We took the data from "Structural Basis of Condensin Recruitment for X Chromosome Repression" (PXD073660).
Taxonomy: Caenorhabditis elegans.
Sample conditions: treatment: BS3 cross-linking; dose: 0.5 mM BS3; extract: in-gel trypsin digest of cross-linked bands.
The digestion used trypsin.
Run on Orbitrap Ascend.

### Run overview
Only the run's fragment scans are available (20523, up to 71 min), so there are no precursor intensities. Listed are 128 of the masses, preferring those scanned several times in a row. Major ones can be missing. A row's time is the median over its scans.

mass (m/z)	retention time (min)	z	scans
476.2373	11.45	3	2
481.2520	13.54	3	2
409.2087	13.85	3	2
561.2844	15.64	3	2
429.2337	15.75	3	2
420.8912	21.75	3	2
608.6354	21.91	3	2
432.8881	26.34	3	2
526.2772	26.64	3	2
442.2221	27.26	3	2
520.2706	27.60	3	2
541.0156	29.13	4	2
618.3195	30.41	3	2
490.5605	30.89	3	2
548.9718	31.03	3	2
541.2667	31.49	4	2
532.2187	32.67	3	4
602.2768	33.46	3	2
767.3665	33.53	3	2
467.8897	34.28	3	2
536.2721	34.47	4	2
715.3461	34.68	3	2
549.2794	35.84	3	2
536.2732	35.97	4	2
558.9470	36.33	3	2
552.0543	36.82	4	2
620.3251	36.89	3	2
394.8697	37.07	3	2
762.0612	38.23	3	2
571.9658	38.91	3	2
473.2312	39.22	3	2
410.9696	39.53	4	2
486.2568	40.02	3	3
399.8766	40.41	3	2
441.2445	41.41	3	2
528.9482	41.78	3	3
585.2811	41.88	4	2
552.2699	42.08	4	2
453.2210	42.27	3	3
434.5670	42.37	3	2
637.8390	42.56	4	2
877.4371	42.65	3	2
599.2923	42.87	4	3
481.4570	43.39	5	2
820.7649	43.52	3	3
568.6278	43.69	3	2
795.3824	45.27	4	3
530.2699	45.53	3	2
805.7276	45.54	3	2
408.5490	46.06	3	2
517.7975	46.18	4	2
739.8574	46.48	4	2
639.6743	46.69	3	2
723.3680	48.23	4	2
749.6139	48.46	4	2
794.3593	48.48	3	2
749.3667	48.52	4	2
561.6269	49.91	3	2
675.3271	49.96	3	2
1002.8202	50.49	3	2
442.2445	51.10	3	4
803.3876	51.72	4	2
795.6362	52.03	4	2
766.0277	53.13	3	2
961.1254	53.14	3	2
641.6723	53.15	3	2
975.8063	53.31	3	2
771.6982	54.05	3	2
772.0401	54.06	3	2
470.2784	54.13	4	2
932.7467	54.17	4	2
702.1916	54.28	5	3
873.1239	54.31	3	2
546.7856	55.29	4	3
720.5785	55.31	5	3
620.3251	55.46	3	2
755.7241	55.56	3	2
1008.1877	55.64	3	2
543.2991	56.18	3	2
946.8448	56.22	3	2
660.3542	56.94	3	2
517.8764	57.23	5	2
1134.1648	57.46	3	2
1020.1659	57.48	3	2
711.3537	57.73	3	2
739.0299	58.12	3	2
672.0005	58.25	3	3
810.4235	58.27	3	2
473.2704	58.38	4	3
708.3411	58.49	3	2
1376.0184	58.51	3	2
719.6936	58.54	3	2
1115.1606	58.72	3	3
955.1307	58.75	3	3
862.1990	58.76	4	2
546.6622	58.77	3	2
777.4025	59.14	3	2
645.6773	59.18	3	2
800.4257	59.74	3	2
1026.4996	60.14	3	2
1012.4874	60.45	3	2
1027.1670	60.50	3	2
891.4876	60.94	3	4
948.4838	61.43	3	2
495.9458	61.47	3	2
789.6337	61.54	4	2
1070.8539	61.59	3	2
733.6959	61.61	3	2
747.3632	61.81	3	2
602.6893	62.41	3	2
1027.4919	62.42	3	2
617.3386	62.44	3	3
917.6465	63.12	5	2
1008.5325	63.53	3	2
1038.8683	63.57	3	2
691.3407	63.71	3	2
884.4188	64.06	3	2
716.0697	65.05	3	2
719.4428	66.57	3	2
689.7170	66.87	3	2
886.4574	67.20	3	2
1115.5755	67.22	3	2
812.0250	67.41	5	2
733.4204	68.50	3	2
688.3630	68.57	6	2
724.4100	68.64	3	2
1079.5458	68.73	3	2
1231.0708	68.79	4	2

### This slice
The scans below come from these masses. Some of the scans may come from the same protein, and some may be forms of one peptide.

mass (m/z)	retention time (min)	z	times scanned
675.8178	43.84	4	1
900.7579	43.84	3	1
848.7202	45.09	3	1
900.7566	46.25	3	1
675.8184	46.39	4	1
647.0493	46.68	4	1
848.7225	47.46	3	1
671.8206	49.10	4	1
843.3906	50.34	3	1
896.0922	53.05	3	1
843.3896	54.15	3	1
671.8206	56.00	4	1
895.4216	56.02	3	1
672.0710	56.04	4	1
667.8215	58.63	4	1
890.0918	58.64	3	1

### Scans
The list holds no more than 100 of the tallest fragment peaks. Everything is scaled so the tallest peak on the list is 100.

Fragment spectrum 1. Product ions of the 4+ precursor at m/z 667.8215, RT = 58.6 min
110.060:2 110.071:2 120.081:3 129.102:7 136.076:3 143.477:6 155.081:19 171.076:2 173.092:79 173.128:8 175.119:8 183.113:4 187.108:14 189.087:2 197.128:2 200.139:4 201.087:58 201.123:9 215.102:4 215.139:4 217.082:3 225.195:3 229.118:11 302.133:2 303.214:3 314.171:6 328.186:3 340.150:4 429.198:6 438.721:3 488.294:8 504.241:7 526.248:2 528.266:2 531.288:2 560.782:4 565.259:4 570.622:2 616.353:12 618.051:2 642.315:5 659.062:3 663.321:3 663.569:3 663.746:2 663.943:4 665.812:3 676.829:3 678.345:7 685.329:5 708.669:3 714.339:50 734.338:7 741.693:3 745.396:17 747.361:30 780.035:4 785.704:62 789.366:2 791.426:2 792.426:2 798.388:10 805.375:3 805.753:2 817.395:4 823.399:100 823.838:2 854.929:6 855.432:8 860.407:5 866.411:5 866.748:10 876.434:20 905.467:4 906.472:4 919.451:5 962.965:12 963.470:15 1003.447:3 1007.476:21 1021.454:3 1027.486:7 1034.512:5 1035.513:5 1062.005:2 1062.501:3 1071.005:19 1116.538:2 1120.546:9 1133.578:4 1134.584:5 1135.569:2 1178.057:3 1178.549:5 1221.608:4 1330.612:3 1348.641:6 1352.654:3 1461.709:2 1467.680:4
Peak identities: 175.119 y1+ +R, 303.214 y2+ +K, 488.294 y4+ +GQ, 616.353 y5+ +Q, 745.396 y6+ +E, 876.434 y7+ +M, 438.721 y7++, 1007.476 y8+ +M, 504.241 y8++, 560.782 y9++ +I, 1221.608 y10+ +T, 1352.654 y11+ +M, 676.829 y11++, 1467.680 y12+ +D, 734.338 y12++, 798.388 y13++ +K, 854.929 y14++ +L, 919.451 y15++ +E, 962.965 y16++ +S, 642.315 y16+++, 1027.486 y17++ +E, 685.329 y17+++, 1071.005 y18++ +S, 714.339 y18+++, 747.361 y19+++ +V, 1178.057 y20++ +D, 785.704 y20+++, 823.399 y21+++ +L, 866.411 y22+++ +E, 201.087 b2+ +AE, 314.171 b3+ +L, 429.198 b4+ +D, 528.266 b5+ +V, 1062.005 y18-H2O++, 1062.501 y18-NH3++, 173.092 a2+, 663.321 precursor-H2O++++, 663.569 precursor-NH3++++, 187.108 internal VS, 189.087 internal SE-CO, 197.128 internal TI-H2O, 201.123 internal LD-CO, 215.102 internal DV, 215.139 internal TI, 217.082 internal SE, 229.118 internal LD, 302.133 internal DVS, 328.186 internal LDV, 855.432 y14++ iso1, 866.748 y22+++ iso1, 963.470 y16++ iso1, 1178.549 y20++ iso1
Proposed sequence: AELDVSESELKDMTIMMEQGQKR
P(correct): 0.99
Also possible: none

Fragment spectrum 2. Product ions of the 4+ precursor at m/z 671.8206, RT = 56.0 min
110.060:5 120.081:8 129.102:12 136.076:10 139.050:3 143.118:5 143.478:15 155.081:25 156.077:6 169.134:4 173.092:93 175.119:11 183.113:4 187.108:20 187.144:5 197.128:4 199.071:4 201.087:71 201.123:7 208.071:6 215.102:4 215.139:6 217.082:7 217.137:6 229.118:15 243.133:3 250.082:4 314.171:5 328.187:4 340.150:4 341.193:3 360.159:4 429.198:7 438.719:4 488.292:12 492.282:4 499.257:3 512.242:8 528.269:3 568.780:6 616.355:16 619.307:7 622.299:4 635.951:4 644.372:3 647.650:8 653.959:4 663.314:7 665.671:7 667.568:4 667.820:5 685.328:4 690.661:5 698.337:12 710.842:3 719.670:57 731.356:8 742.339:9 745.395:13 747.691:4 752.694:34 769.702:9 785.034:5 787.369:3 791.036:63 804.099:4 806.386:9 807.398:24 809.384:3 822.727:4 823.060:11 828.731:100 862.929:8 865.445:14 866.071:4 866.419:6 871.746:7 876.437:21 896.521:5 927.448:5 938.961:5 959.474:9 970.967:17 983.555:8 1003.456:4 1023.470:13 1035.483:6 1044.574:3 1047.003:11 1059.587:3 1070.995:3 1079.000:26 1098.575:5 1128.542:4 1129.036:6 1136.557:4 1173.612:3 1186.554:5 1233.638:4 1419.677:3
Against scan 1, the neutral mass is about 16.00 Da heavier. Shared peaks include scan 1's b4+, b5+, y1+, y4+, y5+, y6+, y7+ and y7++. Moved by the same mass, divided by the ion's charge: scan 1's y8+ to 1023.470, y8++ to 512.242, y9++ to 568.780, y12++ to 742.339, y13++ to 806.386.
Peak identities: 175.119 y1+ +R, 488.292 y4+ +GQK, 616.355 y5+ +Q, 745.395 y6+ +E, 876.437 y7+ +M, 438.719 y7++, 1023.470 y8+ +M[+15.9949], 512.242 y8++, 1136.557 y9+ +I, 568.780 y9++, 619.307 y10++ +T, 742.339 y12++ +DM, 806.386 y13++ +K, 862.929 y14++ +L, 927.448 y15++ +E, 970.967 y16++ +S, 647.650 y16+++, 1035.483 y17++ +E, 690.661 y17+++, 1079.000 y18++ +S, 719.670 y18+++, 1128.542 y19++ +V, 752.694 y19+++, 791.036 y20+++ +D, 828.731 y21+++ +L, 871.746 y22+++ +E, 201.087 b2+ +AE, 314.171 b3+ +L, 429.198 b4+ +D, 528.269 b5+ +V, 959.474 y8-CH4SO+, 1173.612 y10-CH4SO+, 1419.677 y12-CH4SO+, 938.961 y16-CH4SO++, 1047.003 y18-CH4SO++, 173.092 a2+, 667.568 precursor-NH3++++, 187.108 internal VS, 187.144 internal TI-CO, 197.128 internal TI-H2O, 199.071 internal SE-H2O, 201.123 internal LD-CO, 215.102 internal DV, 215.139 internal TI, 217.082 internal SE, 229.118 internal LD, 243.133 internal EL, 328.187 internal LDV, 667.820 precursor-NH3++++ iso1, 1129.036 y19++ iso1
Proposed sequence: AELDVSESELKDMTIM[+15.9949]MEQGQKR
P(correct): 0.99
Also possible: none

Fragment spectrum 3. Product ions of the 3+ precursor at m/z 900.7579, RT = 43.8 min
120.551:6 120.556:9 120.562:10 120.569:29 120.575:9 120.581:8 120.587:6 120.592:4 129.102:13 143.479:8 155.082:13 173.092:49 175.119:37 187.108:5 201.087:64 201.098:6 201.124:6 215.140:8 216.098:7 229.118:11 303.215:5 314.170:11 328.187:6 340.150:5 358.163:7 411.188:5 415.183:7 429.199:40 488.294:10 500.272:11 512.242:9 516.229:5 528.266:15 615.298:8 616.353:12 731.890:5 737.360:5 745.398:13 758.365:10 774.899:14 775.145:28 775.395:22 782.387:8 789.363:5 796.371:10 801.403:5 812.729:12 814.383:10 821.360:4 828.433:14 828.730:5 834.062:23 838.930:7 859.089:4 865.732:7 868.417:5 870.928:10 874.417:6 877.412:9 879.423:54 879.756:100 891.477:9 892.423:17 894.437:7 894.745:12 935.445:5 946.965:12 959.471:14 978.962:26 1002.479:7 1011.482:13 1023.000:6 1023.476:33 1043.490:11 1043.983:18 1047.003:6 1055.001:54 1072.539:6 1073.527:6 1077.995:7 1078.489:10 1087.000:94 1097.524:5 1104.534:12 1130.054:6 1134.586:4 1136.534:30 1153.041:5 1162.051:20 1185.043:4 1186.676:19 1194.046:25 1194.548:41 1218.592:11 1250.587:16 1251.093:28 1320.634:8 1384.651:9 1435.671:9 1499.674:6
Relative to scan 2, this peptide measures about 16.00 Da heavier. The peaks in common include that scan's b4+, b5+, y1+, y4+, y5+, y6+, y8+ and y8++. Moved by the same mass, divided by the ion's charge: scan 2's y7+ to 892.423, y13++ to 814.383, y14++ to 870.928, y15++ to 935.445, y16++ to 978.962.
Peak identities: 175.119 y1+ +R, 303.215 y2+ +K, 488.294 y4+ +GQ, 616.353 y5+ +Q, 745.398 y6+ +E, 892.423 y7+ +M[+15.9949], 1023.476 y8+ +M, 512.242 y8++, 1384.651 y11+ +M[+15.9949]TI, 1499.674 y12+ +D, 814.383 y13++ +K, 870.928 y14++ +L, 935.445 y15++ +E, 978.962 y16++ +S, 1043.490 y17++ +E, 1087.000 y18++ +S, 1194.046 y20++ +DV, 796.371 y20+++, 1250.587 y21++ +L, 834.062 y21+++, 201.087 b2+ +AE, 314.170 b3+ +L, 429.199 b4+ +D, 528.266 b5+ +V, 615.298 b6+ +S, 828.433 y7-CH4SO+, 874.417 y7-H2O+, 959.471 y8-CH4SO+, 1320.634 y11-CH4SO+, 1435.671 y12-CH4SO+, 782.387 y13-CH4SO++, 838.930 y14-CH4SO++, 946.965 y16-CH4SO++, 1011.482 y17-CH4SO++, 1055.001 y18-CH4SO++, 1077.995 y18-H2O++, 1078.489 y18-NH3++, 1162.051 y20-CH4SO++, 1185.043 y20-H2O++, 1218.592 y21-CH4SO++, 411.188 b4-H2O+, 173.092 a2+, 500.272 a5+, 879.423 precursor-CH4SO+++, 894.745 precursor-H2O+++, 187.108 internal VS, 201.124 internal LD-CO, 215.140 internal TI, 229.118 internal LD, 328.187 internal LDV, 340.150 internal ELD-H2O, 358.163 internal ELD, 879.756 precursor-CH4SO+++ iso1, 1043.983 y17++ iso1, 1194.548 y20++ iso1, 1251.093 y21++ iso1
Proposed sequence: AELDVSESELKDM[+15.9949]TIMM[+15.9949]EQGQKR
P(correct): 0.95
Also possible: none

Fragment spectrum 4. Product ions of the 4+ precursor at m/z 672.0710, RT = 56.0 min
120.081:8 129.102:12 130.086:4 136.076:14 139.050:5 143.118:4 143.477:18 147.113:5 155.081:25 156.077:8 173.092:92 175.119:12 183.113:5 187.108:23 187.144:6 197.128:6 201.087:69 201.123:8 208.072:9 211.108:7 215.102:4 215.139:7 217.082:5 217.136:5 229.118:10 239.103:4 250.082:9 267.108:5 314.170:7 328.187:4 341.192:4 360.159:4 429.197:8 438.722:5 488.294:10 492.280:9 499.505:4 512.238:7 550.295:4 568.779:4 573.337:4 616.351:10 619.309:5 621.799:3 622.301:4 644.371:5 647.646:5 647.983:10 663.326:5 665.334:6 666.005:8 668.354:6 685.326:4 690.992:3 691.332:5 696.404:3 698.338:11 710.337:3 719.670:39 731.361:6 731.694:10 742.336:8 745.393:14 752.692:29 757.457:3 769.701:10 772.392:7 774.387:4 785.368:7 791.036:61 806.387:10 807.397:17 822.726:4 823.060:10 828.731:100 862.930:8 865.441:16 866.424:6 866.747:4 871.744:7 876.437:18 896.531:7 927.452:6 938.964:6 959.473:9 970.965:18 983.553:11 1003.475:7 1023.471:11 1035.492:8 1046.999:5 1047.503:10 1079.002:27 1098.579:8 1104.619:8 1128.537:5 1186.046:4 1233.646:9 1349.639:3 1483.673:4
Peak identities: 175.119 y1+ +R, 488.294 y4+ +GQK, 616.351 y5+ +Q, 745.393 y6+ +E, 876.437 y7+ +M, 438.722 y7++, 1023.471 y8+ +M[+15.9949], 512.238 y8++, 568.779 y9++ +I, 619.309 y10++ +T, 1483.673 y12+ +DM, 742.336 y12++, 806.387 y13++ +K, 862.930 y14++ +L, 927.452 y15++ +E, 970.965 y16++ +S, 647.646 y16+++, 1035.492 y17++ +E, 1079.002 y18++ +S, 719.670 y18+++, 1128.537 y19++ +V, 752.692 y19+++, 1186.046 y20++ +D, 791.036 y20+++, 828.731 y21+++ +L, 621.799 y21++++, 871.744 y22+++ +E, 201.087 b2+ +AE, 314.170 b3+ +L, 429.197 b4+ +D, 959.473 y8-CH4SO+, 710.337 y12-CH4SO++, 774.387 y13-CH4SO++, 938.964 y16-CH4SO++, 1046.999 y18-CH4SO++, 173.092 a2+, 187.108 internal VS, 187.144 internal TI-CO, 197.128 internal TI-H2O, 201.123 internal LD-CO, 215.102 internal DV, 215.139 internal TI, 217.082 internal SE, 229.118 internal LD, 328.187 internal LDV, 647.983 y16+++ iso1, 1047.503 y18-CH4SO++ iso1
Proposed sequence: AELDVSESELKDMTIM[+15.9949]MEQGQKR selected as M+1
P(correct): 0.99
Also possible: none

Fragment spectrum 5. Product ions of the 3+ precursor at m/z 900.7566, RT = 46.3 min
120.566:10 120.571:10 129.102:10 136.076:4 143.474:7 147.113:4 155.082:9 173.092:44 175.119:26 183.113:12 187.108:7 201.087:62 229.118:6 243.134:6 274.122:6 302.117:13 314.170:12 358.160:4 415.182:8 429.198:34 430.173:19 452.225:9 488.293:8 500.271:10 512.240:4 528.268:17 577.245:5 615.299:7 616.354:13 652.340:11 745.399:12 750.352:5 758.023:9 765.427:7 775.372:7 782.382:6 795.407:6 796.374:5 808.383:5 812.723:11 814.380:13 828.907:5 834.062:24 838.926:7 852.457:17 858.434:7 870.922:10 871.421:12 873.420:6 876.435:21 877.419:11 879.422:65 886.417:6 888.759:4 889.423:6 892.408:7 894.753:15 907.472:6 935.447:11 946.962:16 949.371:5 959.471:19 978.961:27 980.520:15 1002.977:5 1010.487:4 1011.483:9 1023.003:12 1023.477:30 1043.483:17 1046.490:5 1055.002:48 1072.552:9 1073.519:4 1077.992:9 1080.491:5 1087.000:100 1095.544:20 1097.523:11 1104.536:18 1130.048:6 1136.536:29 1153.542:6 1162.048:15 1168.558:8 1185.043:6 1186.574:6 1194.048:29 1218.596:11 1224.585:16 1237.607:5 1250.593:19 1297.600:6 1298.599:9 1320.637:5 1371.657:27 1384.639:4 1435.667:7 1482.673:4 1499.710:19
The same precursor as scan 3, but 2 min later. A modification may sit on another residue here, which would move the fragments between the two sites. Shared peaks include scan 3's y14++, y15++, y16++, y17++, y18++, y20++, y21++ and y21+++.
Peak identities: 175.119 y1+ +R, 488.293 y4+ +GQK, 616.354 y5+ +Q, 745.399 y6+ +E, 876.435 y7+ +M, 1023.477 y8+ +M[+15.9949], 512.240 y8++, 1237.607 y10+ +TI, 1384.639 y11+ +M[+15.9949], 814.380 y13++ +KD, 870.922 y14++ +L, 935.447 y15++ +E, 978.961 y16++ +S, 1043.483 y17++ +E, 1087.000 y18++ +S, 1194.048 y20++ +DV, 1250.593 y21++ +L, 834.062 y21+++, 201.087 b2+ +AE, 314.170 b3+ +L, 429.198 b4+ +D, 528.268 b5+ +V, 615.299 b6+ +S, 858.434 y7-H2O+, 959.471 y8-CH4SO+, 1072.552 y9-CH4SO+, 1320.637 y11-CH4SO+, 1435.667 y12-CH4SO+, 782.382 y13-CH4SO++, 838.926 y14-CH4SO++, 946.962 y16-CH4SO++, 1011.483 y17-CH4SO++, 1055.002 y18-CH4SO++, 1077.992 y18-H2O++, 1162.048 y20-CH4SO++, 1185.043 y20-H2O++, 1218.596 y21-CH4SO++, 1298.599 b12-H2O+, 173.092 a2+, 500.271 a5+, 879.422 precursor-CH4SO+++, 894.753 precursor-H2O+++, 187.108 internal VS, 229.118 internal LD, 243.134 internal EL, 358.160 internal ELD, 871.421 y14++ iso1
Proposed sequence: AELDVSESELKDM[+15.9949]TIM[+15.9949]MEQGQKR
P(correct): 0.95
Also possible: none

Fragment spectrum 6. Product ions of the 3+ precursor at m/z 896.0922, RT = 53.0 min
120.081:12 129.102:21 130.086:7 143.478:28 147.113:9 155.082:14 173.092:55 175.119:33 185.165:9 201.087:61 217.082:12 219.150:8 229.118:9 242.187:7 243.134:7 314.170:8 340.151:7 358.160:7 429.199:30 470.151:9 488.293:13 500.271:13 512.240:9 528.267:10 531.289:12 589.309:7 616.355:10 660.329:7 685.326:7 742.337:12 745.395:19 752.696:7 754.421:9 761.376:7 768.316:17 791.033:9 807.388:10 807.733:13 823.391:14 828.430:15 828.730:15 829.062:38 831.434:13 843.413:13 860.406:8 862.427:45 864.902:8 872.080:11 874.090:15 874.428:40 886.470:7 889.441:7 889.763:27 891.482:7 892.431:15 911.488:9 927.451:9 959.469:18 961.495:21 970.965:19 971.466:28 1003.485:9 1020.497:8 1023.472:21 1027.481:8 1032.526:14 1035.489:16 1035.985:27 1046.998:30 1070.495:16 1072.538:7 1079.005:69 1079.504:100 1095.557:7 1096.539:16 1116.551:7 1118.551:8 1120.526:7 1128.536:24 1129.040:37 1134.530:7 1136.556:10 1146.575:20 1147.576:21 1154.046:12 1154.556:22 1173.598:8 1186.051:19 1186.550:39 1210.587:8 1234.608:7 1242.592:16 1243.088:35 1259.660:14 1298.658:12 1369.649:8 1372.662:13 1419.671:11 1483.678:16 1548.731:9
Peak identities: 175.119 y1+ +R, 488.293 y4+ +GQK, 616.355 y5+ +Q, 745.395 y6+ +E, 892.431 y7+ +M[+15.9949], 1023.472 y8+ +M, 512.240 y8++, 1136.556 y9+ +I, 1483.678 y12+ +DMT, 742.337 y12++, 927.451 y15++ +ELK, 970.965 y16++ +S, 1035.489 y17++ +E, 1079.005 y18++ +S, 1128.536 y19++ +V, 1186.051 y20++ +D, 791.033 y20+++, 1242.592 y21++ +L, 828.730 y21+++, 201.087 b2+ +AE, 314.170 b3+ +L, 429.199 b4+ +D, 528.267 b5+ +V, 828.430 y7-CH4SO+, 874.428 y7-H2O+, 959.469 y8-CH4SO+, 1118.551 y9-H2O+, 1173.598 y10-CH4SO+, 1419.671 y12-CH4SO+, 1003.485 y17-CH4SO++, 1046.998 y18-CH4SO++, 1070.495 y18-NH3++, 1096.539 y19-CH4SO++, 1154.046 y20-CH4SO++, 1210.587 y21-CH4SO++, 173.092 a2+, 500.271 a5+, 874.090 precursor-CH4SO+++, 340.151 internal ELD-H2O, 358.160 internal ELD, 829.062 y21+++ iso1, 971.466 y16++ iso1, 1035.985 y17++ iso1, 1079.504 y18++ iso1, 1129.040 y19++ iso1, 1154.556 y20-CH4SO++ iso1, 1186.550 y20++ iso1, 1243.088 y21++ iso1
Proposed sequence: AELDVSESELKDMTIMM[+15.9949]EQGQKR selected as M+2
P(correct): 0.98
Also possible: none

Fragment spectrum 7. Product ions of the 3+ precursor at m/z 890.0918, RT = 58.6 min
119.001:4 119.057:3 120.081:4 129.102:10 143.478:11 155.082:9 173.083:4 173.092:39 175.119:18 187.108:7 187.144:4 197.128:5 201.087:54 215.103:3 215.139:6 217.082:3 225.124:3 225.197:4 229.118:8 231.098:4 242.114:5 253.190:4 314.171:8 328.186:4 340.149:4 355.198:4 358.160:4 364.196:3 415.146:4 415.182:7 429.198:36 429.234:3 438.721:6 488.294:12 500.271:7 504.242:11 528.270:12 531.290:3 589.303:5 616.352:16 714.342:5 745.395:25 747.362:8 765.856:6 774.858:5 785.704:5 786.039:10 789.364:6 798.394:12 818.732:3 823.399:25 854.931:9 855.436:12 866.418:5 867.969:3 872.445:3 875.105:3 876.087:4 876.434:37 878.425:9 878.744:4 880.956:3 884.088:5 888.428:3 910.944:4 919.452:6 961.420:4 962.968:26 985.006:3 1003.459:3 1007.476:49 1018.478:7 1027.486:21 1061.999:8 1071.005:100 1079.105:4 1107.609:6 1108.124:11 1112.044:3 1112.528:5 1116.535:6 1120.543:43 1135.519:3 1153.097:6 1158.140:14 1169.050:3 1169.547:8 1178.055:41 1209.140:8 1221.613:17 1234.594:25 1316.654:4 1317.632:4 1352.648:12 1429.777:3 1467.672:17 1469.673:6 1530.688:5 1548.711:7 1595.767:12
Same neutral mass as scan 1, in a different charge state and at about the same time. Recurring here: scan 1's y15++, y16++, y17++, y18++, y20++, y20+++, y21+++ and y22+++.
Peak identities: 175.119 y1+ +R, 488.294 y4+ +GQK, 616.352 y5+ +Q, 745.395 y6+ +E, 876.434 y7+ +M, 438.721 y7++, 1007.476 y8+ +M, 504.242 y8++, 1221.613 y10+ +TI, 1352.648 y11+ +M, 1467.672 y12+ +D, 1595.767 y13+ +K, 798.394 y13++, 854.931 y14++ +L, 919.452 y15++ +E, 962.968 y16++ +S, 1027.486 y17++ +E, 1071.005 y18++ +S, 1178.055 y20++ +DV, 785.704 y20+++, 1234.594 y21++ +L, 823.399 y21+++, 866.418 y22+++ +E, 201.087 b2+ +AE, 314.171 b3+ +L, 429.198 b4+ +D, 528.270 b5+ +V, 1548.711 b14+, 774.858 b14++, 364.196 y6-H2O++, 910.944 y15-NH3++, 1018.478 y17-H2O++, 1061.999 y18-H2O++, 1169.050 y20-H2O++, 1169.547 y20-NH3++, 1530.688 b14-H2O+, 765.856 b14-H2O++, 173.092 a2+, 500.271 a5+, 884.088 precursor-H2O+++, 187.108 internal VS, 187.144 internal TI-CO, 197.128 internal TI-H2O, 215.103 internal DV, 215.139 internal TI, 217.082 internal SE, 229.118 internal LD, 328.186 internal LDV, 340.149 internal ELD-H2O, 358.160 internal ELD, 786.039 y20+++ iso1, 855.436 y14++ iso1
Proposed sequence: AELDVSESELKDMTIMMEQGQKR
P(correct): 0.99
Also possible: none

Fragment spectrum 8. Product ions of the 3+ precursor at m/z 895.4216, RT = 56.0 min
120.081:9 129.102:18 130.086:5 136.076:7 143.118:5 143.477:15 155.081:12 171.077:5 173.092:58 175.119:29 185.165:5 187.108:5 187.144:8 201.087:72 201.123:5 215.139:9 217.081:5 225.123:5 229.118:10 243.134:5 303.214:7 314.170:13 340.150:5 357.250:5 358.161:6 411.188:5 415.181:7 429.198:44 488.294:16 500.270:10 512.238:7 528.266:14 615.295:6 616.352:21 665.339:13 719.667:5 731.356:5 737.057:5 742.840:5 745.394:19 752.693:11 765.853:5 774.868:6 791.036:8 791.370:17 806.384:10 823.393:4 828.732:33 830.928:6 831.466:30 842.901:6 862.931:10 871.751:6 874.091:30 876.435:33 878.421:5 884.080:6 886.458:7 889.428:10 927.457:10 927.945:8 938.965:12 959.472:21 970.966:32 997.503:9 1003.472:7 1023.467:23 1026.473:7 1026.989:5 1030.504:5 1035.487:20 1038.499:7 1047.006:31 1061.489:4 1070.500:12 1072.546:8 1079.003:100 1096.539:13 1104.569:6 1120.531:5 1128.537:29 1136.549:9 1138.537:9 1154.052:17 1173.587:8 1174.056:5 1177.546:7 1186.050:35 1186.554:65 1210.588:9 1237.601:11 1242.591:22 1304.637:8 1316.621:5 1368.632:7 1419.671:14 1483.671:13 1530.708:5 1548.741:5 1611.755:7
Same neutral mass as scan 2, in a different charge state and at about the same time. Recurring here: that scan's y14++, y15++, y16++, y17++, y18++, y19++, y20+++ and y21+++.
Peak identities: 175.119 y1+ +R, 303.214 y2+ +K, 488.294 y4+ +GQ, 616.352 y5+ +Q, 745.394 y6+ +E, 876.435 y7+ +M, 1023.467 y8+ +M[+15.9949], 512.238 y8++, 1136.549 y9+ +I, 1237.601 y10+ +T, 1368.632 y11+ +M, 1483.671 y12+ +D, 1611.755 y13+ +K, 806.384 y13++, 862.931 y14++ +L, 927.457 y15++ +E, 970.966 y16++ +S, 1035.487 y17++ +E, 1079.003 y18++ +S, 1128.537 y19++ +V, 1186.050 y20++ +D, 791.036 y20+++, 1242.591 y21++ +L, 828.732 y21+++, 201.087 b2+ +AE, 314.170 b3+ +L, 429.198 b4+ +D, 528.266 b5+ +V, 615.295 b6+ +S, 1316.621 b12+, 959.472 y8-CH4SO+, 1304.637 y11-CH4SO+, 1419.671 y12-CH4SO+, 830.928 y14-CH4SO++, 938.965 y16-CH4SO++, 1026.473 y17-H2O++, 1047.006 y18-CH4SO++, 1096.539 y19-CH4SO++, 1154.052 y20-CH4SO++, 1177.546 y20-NH3++, 1210.588 y21-CH4SO++, 411.188 b4-H2O+, 1530.708 b14-H2O+, 765.853 b14-H2O++, 173.092 a2+, 500.270 a5+, 874.091 precursor-CH4SO+++, 889.428 precursor-H2O+++, 187.108 internal VS, 187.144 internal TI-CO, 201.123 internal LD-CO, 215.139 internal TI, 217.081 internal SE, 225.123 internal EL-H2O, 229.118 internal LD, 243.134 internal EL, 340.150 internal ELD-H2O, 358.161 internal ELD, 791.370 y20+++ iso1, 1186.554 y20++ iso1
Proposed sequence: AELDVSESELKDMTIM[+15.9949]MEQGQKR
P(correct): 0.95
Also possible: none

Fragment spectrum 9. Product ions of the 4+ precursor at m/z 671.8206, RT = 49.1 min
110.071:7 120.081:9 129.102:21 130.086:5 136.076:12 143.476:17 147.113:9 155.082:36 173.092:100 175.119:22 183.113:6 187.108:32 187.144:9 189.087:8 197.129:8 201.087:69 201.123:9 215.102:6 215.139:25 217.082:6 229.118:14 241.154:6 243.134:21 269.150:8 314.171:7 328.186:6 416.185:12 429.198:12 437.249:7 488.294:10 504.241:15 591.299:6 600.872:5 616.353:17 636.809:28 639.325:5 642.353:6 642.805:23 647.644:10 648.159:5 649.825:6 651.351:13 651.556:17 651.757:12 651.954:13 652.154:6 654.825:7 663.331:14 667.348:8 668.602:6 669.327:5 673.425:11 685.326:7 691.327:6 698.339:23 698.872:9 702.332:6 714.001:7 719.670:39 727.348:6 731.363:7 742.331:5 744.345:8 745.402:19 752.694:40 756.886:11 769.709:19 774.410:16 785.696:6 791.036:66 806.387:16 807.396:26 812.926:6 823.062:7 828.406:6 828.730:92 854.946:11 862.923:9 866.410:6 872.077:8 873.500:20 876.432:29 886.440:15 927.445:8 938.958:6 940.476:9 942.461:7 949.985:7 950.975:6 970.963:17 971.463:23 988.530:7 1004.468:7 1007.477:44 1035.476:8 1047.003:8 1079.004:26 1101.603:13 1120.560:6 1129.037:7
The same precursor as scan 2, but 7 min earlier. A modification may sit on another residue here, which would move the fragments between the two sites. Shared peaks include that scan's y16++, y16+++, y17++, y18++, y18+++, y19+++, y20+++ and y21+++.
Peak identities: 175.119 y1+ +R, 488.294 y4+ +GQK, 616.353 y5+ +Q, 745.402 y6+ +E, 876.432 y7+ +M, 1007.477 y8+ +M, 504.241 y8++, 1120.560 y9+ +I, 742.331 y12++ +DM[+15.9949]T, 806.387 y13++ +K, 862.923 y14++ +L, 927.445 y15++ +E, 970.963 y16++ +S, 647.644 y16+++, 1035.476 y17++ +E, 1079.004 y18++ +S, 719.670 y18+++, 752.694 y19+++ +V, 791.036 y20+++ +D, 828.730 y21+++ +L, 201.087 b2+ +AE, 314.171 b3+ +L, 429.198 b4+ +D, 744.345 b7+ +VSE, 1047.003 y18-CH4SO++, 173.092 a2+, 187.108 internal VS, 187.144 internal TI-CO, 189.087 internal SE-CO, 197.129 internal TI-H2O, 201.123 internal LD-CO, 215.102 internal DV, 215.139 internal TI, 217.082 internal SE, 229.118 internal LD, 243.134 internal EL, 328.186 internal LDV, 971.463 y16++ iso1
Proposed sequence: AELDVSESELKDM[+15.9949]TIMMEQGQKR
P(correct): 0.99
Also possible: none

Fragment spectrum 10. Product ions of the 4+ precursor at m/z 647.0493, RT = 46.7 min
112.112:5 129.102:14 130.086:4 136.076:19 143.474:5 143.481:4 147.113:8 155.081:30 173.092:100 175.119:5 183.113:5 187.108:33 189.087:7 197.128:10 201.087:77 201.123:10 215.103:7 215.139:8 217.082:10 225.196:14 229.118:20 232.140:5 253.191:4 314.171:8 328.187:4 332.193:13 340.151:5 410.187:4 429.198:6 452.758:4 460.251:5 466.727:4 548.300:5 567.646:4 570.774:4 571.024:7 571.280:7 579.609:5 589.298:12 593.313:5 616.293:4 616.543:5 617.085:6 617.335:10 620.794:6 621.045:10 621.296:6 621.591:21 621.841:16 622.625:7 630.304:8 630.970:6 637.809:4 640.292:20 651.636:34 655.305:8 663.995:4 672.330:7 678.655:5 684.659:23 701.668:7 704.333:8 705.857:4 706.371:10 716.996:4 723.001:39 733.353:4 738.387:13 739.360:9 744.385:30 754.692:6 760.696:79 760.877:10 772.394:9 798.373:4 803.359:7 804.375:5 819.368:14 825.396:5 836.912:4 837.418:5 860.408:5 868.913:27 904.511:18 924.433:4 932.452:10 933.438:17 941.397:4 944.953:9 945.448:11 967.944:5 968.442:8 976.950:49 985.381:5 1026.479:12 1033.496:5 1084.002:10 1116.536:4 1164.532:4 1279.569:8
Peak identities: 147.113 y1+ +K, 332.193 y3+ +GQ, 460.251 y4+ +Q, 589.298 y5+ +E, 201.087 b2+ +AE, 314.171 b3+ +L, 429.198 b4+ +D, 129.102 y1-H2O+, 130.086 y1-NH3+, 571.280 y5-H2O+, 804.375 y13-H2O++, 976.950 y16-H2O++, 621.296 b11-NH3++, 173.092 a2+, 328.187 internal LDV
Proposed sequence: AELDVSESELK[+57.0215]DMTIM[+15.9949]MEQGQK
P(correct): 0.15
Also possible: AELDVSESELKD[+57.0215]MTIM[+15.9949]MEQGQK (confidence 0.05); AELDVSESE[+57.0215]LKDMTIM[+15.9949]MEQGQK (confidence 0.05); AELDVSE[+57.0215]SELKDMTIM[+15.9949]MEQGQK (confidence 0.05)

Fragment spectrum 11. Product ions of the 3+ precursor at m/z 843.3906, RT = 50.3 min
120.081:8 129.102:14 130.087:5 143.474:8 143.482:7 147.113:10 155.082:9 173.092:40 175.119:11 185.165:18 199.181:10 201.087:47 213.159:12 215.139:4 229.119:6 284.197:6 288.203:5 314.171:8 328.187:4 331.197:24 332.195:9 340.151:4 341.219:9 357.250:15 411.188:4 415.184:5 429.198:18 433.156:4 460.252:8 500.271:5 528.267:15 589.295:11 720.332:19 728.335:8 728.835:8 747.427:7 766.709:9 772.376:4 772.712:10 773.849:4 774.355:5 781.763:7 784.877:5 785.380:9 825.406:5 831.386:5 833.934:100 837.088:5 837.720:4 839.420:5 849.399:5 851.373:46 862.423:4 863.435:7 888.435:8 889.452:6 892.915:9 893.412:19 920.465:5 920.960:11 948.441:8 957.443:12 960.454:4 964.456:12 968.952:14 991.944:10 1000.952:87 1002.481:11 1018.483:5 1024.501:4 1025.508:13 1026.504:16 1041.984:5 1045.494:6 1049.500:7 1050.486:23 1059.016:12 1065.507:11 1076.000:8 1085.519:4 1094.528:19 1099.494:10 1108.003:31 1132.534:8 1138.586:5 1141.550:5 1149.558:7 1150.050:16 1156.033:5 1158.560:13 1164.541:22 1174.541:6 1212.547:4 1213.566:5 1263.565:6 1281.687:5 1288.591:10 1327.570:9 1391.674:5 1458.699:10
Against scan 8, this peptide measures about 156.09 Da lighter. Shared peaks include scan 8's b2+, b3+, b4+ and b5+. Moved by the same mass: that scan's y4+ to 332.195 (y3+ here), y5+ to 460.252 (y4+ here), y6+ to 589.295 (y5+ here), y7+ to 720.332 (y6+ here), y11+ to 1212.547 (y10+ here).
Peak identities: 147.113 y1+ +K, 332.195 y3+ +GQ, 460.252 y4+ +Q, 589.295 y5+ +E, 720.332 y6+ +M, 851.373 y7+ +M, 964.456 y8+ +I, 1065.507 y9+ +T, 1212.547 y10+ +M[+15.9949], 1327.570 y11+ +D, 728.335 y12++ +K, 784.877 y13++ +L, 849.399 y14++ +E, 892.915 y15++ +S, 957.443 y16++ +E, 1000.952 y17++ +S, 1050.486 y18++ +V, 1108.003 y19++ +D, 1164.541 y20++ +L, 201.087 b2+ +AE, 314.171 b3+ +L, 429.198 b4+ +D, 528.267 b5+ +V, 129.102 y1-H2O+, 130.087 y1-NH3+, 1263.565 y11-CH4SO+, 1391.674 y12-CH4SO+, 948.441 y16-H2O++, 968.952 y17-CH4SO++, 991.944 y17-H2O++, 1018.483 y18-CH4SO++, 1041.984 y18-NH3++, 1076.000 y19-CH4SO++, 1099.494 y19-NH3++, 1156.033 y20-NH3++, 411.188 b4-H2O+, 773.849 b14-H2O++, 173.092 a2+, 500.271 a5+, 837.720 precursor-NH3+++, 215.139 internal TI, 229.119 internal LD, 328.187 internal LDV, 433.156 internal SESE, 728.835 y12++ iso1, 774.355 b14-H2O++ iso1, 785.380 y13++ iso1
Proposed sequence: AELDVSESELKDM[+15.9949]TIMMEQGQK
P(correct): 0.99
Also possible: none

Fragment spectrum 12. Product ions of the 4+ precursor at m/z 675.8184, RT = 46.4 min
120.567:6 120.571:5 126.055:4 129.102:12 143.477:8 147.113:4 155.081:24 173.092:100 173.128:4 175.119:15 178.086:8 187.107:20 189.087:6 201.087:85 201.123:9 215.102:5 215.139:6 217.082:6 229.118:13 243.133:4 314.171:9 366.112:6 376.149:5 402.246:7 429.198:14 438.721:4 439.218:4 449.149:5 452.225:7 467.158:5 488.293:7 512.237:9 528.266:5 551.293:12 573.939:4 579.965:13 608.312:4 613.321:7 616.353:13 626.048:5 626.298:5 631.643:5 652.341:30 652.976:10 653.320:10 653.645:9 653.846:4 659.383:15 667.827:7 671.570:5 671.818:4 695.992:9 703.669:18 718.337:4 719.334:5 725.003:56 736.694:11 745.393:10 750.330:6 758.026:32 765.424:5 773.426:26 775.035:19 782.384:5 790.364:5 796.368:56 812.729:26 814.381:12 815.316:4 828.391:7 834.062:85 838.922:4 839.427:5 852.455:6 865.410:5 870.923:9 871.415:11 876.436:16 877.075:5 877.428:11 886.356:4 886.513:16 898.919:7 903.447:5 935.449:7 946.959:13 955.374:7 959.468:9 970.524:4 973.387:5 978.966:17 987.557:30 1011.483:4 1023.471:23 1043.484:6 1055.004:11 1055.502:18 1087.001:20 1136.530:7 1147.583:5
The same neutral mass as scan 5, at another charge and at about the same time. Shared peaks include that scan's y8++, y13++, y14++, y15++, y16++, y17++, y18++ and y21+++.
Peak identities: 175.119 y1+ +R, 488.293 y4+ +GQK, 616.353 y5+ +Q, 745.393 y6+ +E, 876.436 y7+ +M, 438.721 y7++, 1023.471 y8+ +M[+15.9949], 512.237 y8++, 750.330 y12++, 814.381 y13++ +K, 870.923 y14++ +L, 935.449 y15++ +E, 978.966 y16++ +S, 652.976 y16+++, 1043.484 y17++ +E, 695.992 y17+++, 1087.001 y18++ +S, 725.003 y18+++, 1136.530 y19++ +V, 758.026 y19+++, 796.368 y20+++ +D, 834.062 y21+++ +L, 877.075 y22+++ +E, 201.087 b2+ +AE, 314.171 b3+ +L, 429.198 b4+ +D, 528.266 b5+ +V, 959.468 y8-CH4SO+, 718.337 y12-CH4SO++, 782.384 y13-CH4SO++, 838.922 y14-CH4SO++, 903.447 y15-CH4SO++, 946.959 y16-CH4SO++, 1011.483 y17-CH4SO++, 1055.004 y18-CH4SO++, 173.092 a2+, 187.107 internal VS, 189.087 internal SE-CO, 201.123 internal LD-CO, 215.102 internal DV, 215.139 internal TI, 217.082 internal SE, 229.118 internal LD, 243.133 internal EL, 839.427 y14-CH4SO++ iso1, 1055.502 y18-CH4SO++ iso1
Proposed sequence: AELDVSESELKDM[+15.9949]TIM[+15.9949]MEQGQKR
P(correct): 0.98
Also possible: none

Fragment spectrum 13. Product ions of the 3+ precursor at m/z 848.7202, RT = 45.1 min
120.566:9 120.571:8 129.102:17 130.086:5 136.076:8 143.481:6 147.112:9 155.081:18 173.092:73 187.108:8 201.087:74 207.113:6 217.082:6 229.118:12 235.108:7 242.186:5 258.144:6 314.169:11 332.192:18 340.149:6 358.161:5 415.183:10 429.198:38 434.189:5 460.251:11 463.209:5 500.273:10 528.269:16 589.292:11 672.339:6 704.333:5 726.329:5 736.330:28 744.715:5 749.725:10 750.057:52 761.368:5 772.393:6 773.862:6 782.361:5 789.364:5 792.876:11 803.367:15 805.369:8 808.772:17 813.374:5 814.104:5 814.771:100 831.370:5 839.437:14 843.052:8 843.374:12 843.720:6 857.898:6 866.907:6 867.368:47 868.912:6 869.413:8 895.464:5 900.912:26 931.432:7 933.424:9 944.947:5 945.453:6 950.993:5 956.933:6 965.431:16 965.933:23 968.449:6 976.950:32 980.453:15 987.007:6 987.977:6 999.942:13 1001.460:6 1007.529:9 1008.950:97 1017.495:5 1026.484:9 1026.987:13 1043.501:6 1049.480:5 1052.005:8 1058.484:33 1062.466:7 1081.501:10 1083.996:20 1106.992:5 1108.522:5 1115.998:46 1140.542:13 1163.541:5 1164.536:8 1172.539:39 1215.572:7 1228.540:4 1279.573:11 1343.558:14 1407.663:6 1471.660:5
Against scan 11, the neutral mass is about 15.99 Da heavier. Shared peaks include that scan's b2+, b3+, b4+, b5+, y1+, y3+, y4+ and y5+. Moved by the same mass: scan 11's y6+ to 736.330, y7+ to 867.368, y8+ to 980.453, y9+ to 1081.501, y10+ to 1228.540.
Peak identities: 147.112 y1+ +K, 332.192 y3+ +GQ, 460.251 y4+ +Q, 589.292 y5+ +E, 736.330 y6+ +M[+15.9949], 867.368 y7+ +M, 434.189 y7++, 980.453 y8+ +I, 1081.501 y9+ +T, 1228.540 y10+ +M[+15.9949], 1343.558 y11+ +D, 1471.660 y12+ +K, 792.876 y13++ +L, 900.912 y15++ +SE, 965.431 y16++ +E, 1008.950 y17++ +S, 1058.484 y18++ +V, 1115.998 y19++ +D, 1172.539 y20++ +L, 201.087 b2+ +AE, 314.169 b3+ +L, 429.198 b4+ +D, 528.269 b5+ +V, 831.370 b8+ +SES, 1106.992 b19++, 129.102 y1-H2O+, 130.086 y1-NH3+, 258.144 y2-NH3+, 803.367 y7-CH4SO+, 1164.536 y10-CH4SO+, 1279.573 y11-CH4SO+, 1407.663 y12-CH4SO+, 868.912 y15-CH4SO++, 976.950 y17-CH4SO++, 999.942 y17-H2O++, 1026.484 y18-CH4SO++, 1049.480 y18-H2O++, 1083.996 y19-CH4SO++, 1140.542 y20-CH4SO++, 1163.541 y20-H2O++, 726.329 b7-H2O+, 173.092 a2+, 500.273 a5+, 843.052 precursor-NH3+++, 187.108 internal VS, 217.082 internal SE, 229.118 internal LD, 242.186 internal LK, 340.149 internal ELD-H2O, 358.161 internal ELD, 869.413 y15-CH4SO++ iso1, 965.933 y16++ iso1, 1026.987 y18-CH4SO++ iso1
Proposed sequence: AELDVSESELKDM[+15.9949]TIMM[+15.9949]EQGQK
P(correct): 0.95
Also possible: none

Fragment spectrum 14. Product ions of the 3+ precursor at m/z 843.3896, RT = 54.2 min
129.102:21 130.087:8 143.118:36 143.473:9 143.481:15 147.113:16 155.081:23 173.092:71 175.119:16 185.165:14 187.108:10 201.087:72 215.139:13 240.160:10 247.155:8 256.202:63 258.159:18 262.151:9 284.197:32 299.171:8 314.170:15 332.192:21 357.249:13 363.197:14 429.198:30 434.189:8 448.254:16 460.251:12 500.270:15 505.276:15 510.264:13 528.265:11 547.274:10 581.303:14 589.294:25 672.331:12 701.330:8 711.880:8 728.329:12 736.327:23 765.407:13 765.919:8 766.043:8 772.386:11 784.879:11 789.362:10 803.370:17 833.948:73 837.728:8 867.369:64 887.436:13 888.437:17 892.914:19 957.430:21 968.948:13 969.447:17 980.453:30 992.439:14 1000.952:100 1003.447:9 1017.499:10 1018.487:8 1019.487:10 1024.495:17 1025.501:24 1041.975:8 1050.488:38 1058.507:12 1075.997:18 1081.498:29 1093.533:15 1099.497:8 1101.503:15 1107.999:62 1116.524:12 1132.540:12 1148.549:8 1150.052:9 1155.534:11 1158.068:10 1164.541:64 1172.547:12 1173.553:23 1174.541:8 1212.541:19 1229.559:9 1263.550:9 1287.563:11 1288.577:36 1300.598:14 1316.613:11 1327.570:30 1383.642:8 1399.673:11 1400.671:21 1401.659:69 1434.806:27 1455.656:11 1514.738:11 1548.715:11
The same precursor as scan 11, but 4 min later. A modification may sit on another residue here, which would move the fragments between the two sites. Recurring here: scan 11's y12++, y13++, y15++, y16++, y17++, y18++, y19++ and y20++.
Peak identities: 147.113 y1+ +K, 332.192 y3+ +GQ, 460.251 y4+ +Q, 589.294 y5+ +E, 736.327 y6+ +M[+15.9949], 867.369 y7+ +M, 434.189 y7++, 980.453 y8+ +I, 1081.498 y9+ +T, 1212.541 y10+ +M, 1327.570 y11+ +D, 1455.656 y12+ +K, 728.329 y12++, 784.879 y13++ +L, 892.914 y15++ +SE, 957.430 y16++ +E, 1000.952 y17++ +S, 1050.488 y18++ +V, 1107.999 y19++ +D, 1164.541 y20++ +L, 201.087 b2+ +AE, 314.170 b3+ +L, 429.198 b4+ +D, 528.265 b5+ +V, 1316.613 b12+, 1548.715 b14+ +MT, 129.102 y1-H2O+, 130.087 y1-NH3+, 672.331 y6-CH4SO+, 803.370 y7-CH4SO+, 1017.499 y9-CH4SO+, 1148.549 y10-CH4SO+, 968.948 y17-CH4SO++, 992.439 y17-NH3++, 1018.487 y18-CH4SO++, 1041.975 y18-NH3++, 1075.997 y19-CH4SO++, 1132.540 y20-CH4SO++, 1155.534 y20-H2O++, 173.092 a2+, 500.270 a5+, 187.108 internal VS, 215.139 internal TI, 969.447 y17-CH4SO++ iso1
Proposed sequence: AELDVSESELKDMTIMM[+15.9949]EQGQK
P(correct): 0.98
Also possible: none

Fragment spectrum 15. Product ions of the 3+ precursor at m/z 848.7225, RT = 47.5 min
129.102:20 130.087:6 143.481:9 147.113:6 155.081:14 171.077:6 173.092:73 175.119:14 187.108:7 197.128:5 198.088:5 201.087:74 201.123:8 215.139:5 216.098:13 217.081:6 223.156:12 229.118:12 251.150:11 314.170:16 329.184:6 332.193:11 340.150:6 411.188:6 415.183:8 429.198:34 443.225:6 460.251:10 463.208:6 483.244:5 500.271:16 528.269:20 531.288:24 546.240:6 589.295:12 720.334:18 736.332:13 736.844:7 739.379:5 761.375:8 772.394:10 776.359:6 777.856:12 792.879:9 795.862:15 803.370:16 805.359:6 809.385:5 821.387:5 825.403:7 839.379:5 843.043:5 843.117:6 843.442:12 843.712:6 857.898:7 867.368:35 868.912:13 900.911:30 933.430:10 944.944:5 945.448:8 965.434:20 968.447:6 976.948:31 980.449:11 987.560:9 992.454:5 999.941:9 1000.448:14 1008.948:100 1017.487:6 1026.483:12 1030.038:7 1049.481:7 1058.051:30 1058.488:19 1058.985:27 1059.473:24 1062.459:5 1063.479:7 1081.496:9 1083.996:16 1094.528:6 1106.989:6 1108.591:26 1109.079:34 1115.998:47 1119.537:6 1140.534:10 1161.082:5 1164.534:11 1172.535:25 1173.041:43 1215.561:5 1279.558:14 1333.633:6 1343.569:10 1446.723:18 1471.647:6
The same precursor as scan 13, but 2 min later. A modification may sit on another residue here, which would move the fragments between the two sites. Shared peaks include that scan's y12+, y13++, y15++, y16++, y17++, y18++, y19++ and y20++.
Peak identities: 147.113 y1+ +K, 332.193 y3+ +GQ, 460.251 y4+ +Q, 589.295 y5+ +E, 720.334 y6+ +M, 867.368 y7+ +M[+15.9949], 980.449 y8+ +I, 1081.496 y9+ +T, 1343.569 y11+ +DM[+15.9949], 1471.647 y12+ +K, 736.332 y12++, 792.879 y13++ +L, 900.911 y15++ +SE, 965.434 y16++ +E, 1008.948 y17++ +S, 1058.488 y18++ +V, 1115.998 y19++ +D, 1172.535 y20++ +L, 201.087 b2+ +AE, 314.170 b3+ +L, 429.198 b4+ +D, 528.269 b5+ +V, 1106.989 b19++, 129.102 y1-H2O+, 130.087 y1-NH3+, 443.225 y4-NH3+, 803.370 y7-CH4SO+, 1063.479 y9-H2O+, 1164.534 y10-CH4SO+, 1279.558 y11-CH4SO+, 868.912 y15-CH4SO++, 933.430 y16-CH4SO++, 976.948 y17-CH4SO++, 999.941 y17-H2O++, 1026.483 y18-CH4SO++, 1049.481 y18-H2O++, 1083.996 y19-CH4SO++, 1140.534 y20-CH4SO++, 411.188 b4-H2O+, 173.092 a2+, 500.271 a5+, 843.043 precursor-NH3+++, 187.108 internal VS, 197.128 internal TI-H2O, 201.123 internal LD-CO, 215.139 internal TI, 217.081 internal SE, 229.118 internal LD, 1000.448 y17-H2O++ iso1, 1058.985 y18++ iso1, 1173.041 y20++ iso1
Proposed sequence: AELDVSESELKDM[+15.9949]TIM[+15.9949]MEQGQK
P(correct): 0.90
Also possible: AELDVSESELKDM[+15.9949]TIMM[+15.9949]EQGQK (confidence 0.05)

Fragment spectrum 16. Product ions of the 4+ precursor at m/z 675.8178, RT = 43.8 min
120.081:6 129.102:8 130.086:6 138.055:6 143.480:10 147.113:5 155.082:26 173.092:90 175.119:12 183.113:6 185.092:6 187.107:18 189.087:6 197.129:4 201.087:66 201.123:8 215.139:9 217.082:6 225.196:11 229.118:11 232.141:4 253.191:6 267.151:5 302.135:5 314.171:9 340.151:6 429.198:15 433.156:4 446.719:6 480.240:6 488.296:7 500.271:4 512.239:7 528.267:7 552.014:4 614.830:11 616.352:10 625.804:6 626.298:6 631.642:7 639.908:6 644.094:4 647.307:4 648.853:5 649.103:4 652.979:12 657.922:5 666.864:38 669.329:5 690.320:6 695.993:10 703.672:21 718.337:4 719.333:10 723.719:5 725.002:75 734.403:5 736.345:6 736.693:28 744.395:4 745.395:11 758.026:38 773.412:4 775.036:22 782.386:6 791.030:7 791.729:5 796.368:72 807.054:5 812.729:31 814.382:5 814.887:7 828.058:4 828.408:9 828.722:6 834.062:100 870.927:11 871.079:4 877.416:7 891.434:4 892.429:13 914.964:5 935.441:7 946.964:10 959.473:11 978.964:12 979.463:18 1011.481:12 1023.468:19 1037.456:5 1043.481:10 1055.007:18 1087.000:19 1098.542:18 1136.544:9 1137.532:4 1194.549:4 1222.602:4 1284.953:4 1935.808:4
The same precursor as scan 12, but 3 min earlier. A modification may sit on another residue here, which would move the fragments between the two sites. The peaks in common include scan 12's y16+++, y17++, y17+++, y18++, y18+++, y19+++, y20+++ and y21+++.
Peak identities: 175.119 y1+ +R, 488.296 y4+ +GQK, 616.352 y5+ +Q, 745.395 y6+ +E, 892.429 y7+ +M[+15.9949], 446.719 y7++, 1023.468 y8+ +M, 512.239 y8++, 814.382 y13++, 870.927 y14++ +L, 935.441 y15++ +E, 978.964 y16++ +S, 652.979 y16+++, 1043.481 y17++ +E, 695.993 y17+++, 1087.000 y18++ +S, 725.002 y18+++, 758.026 y19+++ +V, 796.368 y20+++ +D, 834.062 y21+++ +L, 201.087 b2+ +AE, 314.171 b3+ +L, 429.198 b4+ +D, 528.267 b5+ +V, 959.473 y8-CH4SO+, 480.240 y8-CH4SO++, 782.386 y13-CH4SO++, 946.964 y16-CH4SO++, 1011.481 y17-CH4SO++, 1055.007 y18-CH4SO++, 173.092 a2+, 500.271 a5+, 187.107 internal VS, 189.087 internal SE-CO, 197.129 internal TI-H2O, 201.123 internal LD-CO, 215.139 internal TI, 217.082 internal SE, 229.118 internal LD, 302.135 internal DVS, 433.156 internal SESE, 814.887 y13++ iso1, 979.463 y16++ iso1
Proposed sequence: AELDVSESELKDM[+15.9949]TIMM[+15.9949]EQGQKR
P(correct): 0.99
Also possible: none

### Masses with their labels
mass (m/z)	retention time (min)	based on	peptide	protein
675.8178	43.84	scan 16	AELDVSESELKDM[+15.9949]TIMM[+15.9949]EQGQKR	dpy-27
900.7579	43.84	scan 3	AELDVSESELKDM[+15.9949]TIMM[+15.9949]EQGQKR	dpy-27
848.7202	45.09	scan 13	AELDVSESELKDM[+15.9949]TIMM[+15.9949]EQGQK	dpy-27
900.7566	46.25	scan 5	AELDVSESELKDM[+15.9949]TIM[+15.9949]MEQGQKR	dpy-27
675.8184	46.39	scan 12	AELDVSESELKDM[+15.9949]TIM[+15.9949]MEQGQKR	dpy-27
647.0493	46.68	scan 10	AELDVSESELK[+57.0215]DMTIM[+15.9949]MEQGQK (only a guess)	dpy-27, if the peptide is right
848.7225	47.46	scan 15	AELDVSESELKDM[+15.9949]TIM[+15.9949]MEQGQK (site uncertain)	dpy-27
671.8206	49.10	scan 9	AELDVSESELKDM[+15.9949]TIMMEQGQKR	dpy-27
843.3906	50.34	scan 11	AELDVSESELKDM[+15.9949]TIMMEQGQK	dpy-27
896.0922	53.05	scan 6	AELDVSESELKDMTIMM[+15.9949]EQGQKR selected as M+2	dpy-27
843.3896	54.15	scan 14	AELDVSESELKDMTIMM[+15.9949]EQGQK	dpy-27
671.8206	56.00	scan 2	AELDVSESELKDMTIM[+15.9949]MEQGQKR	dpy-27
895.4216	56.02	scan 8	AELDVSESELKDMTIM[+15.9949]MEQGQKR	dpy-27
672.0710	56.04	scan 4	AELDVSESELKDMTIM[+15.9949]MEQGQKR selected as M+1	dpy-27
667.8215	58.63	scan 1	AELDVSESELKDMTIMMEQGQKR	dpy-27
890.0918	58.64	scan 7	AELDVSESELKDMTIMMEQGQKR	dpy-27

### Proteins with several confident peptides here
- Scans 1, 2, 3, 4, 5, 6, 7, 8, 9, 11, 12, 13, 14, 15 and 16: 2 peptides of Chromosome condensation protein dpy-27 (dpy-27, P48996). These scans cover residues 506-528 of its 1469 residues. Scan 10 may belong here too.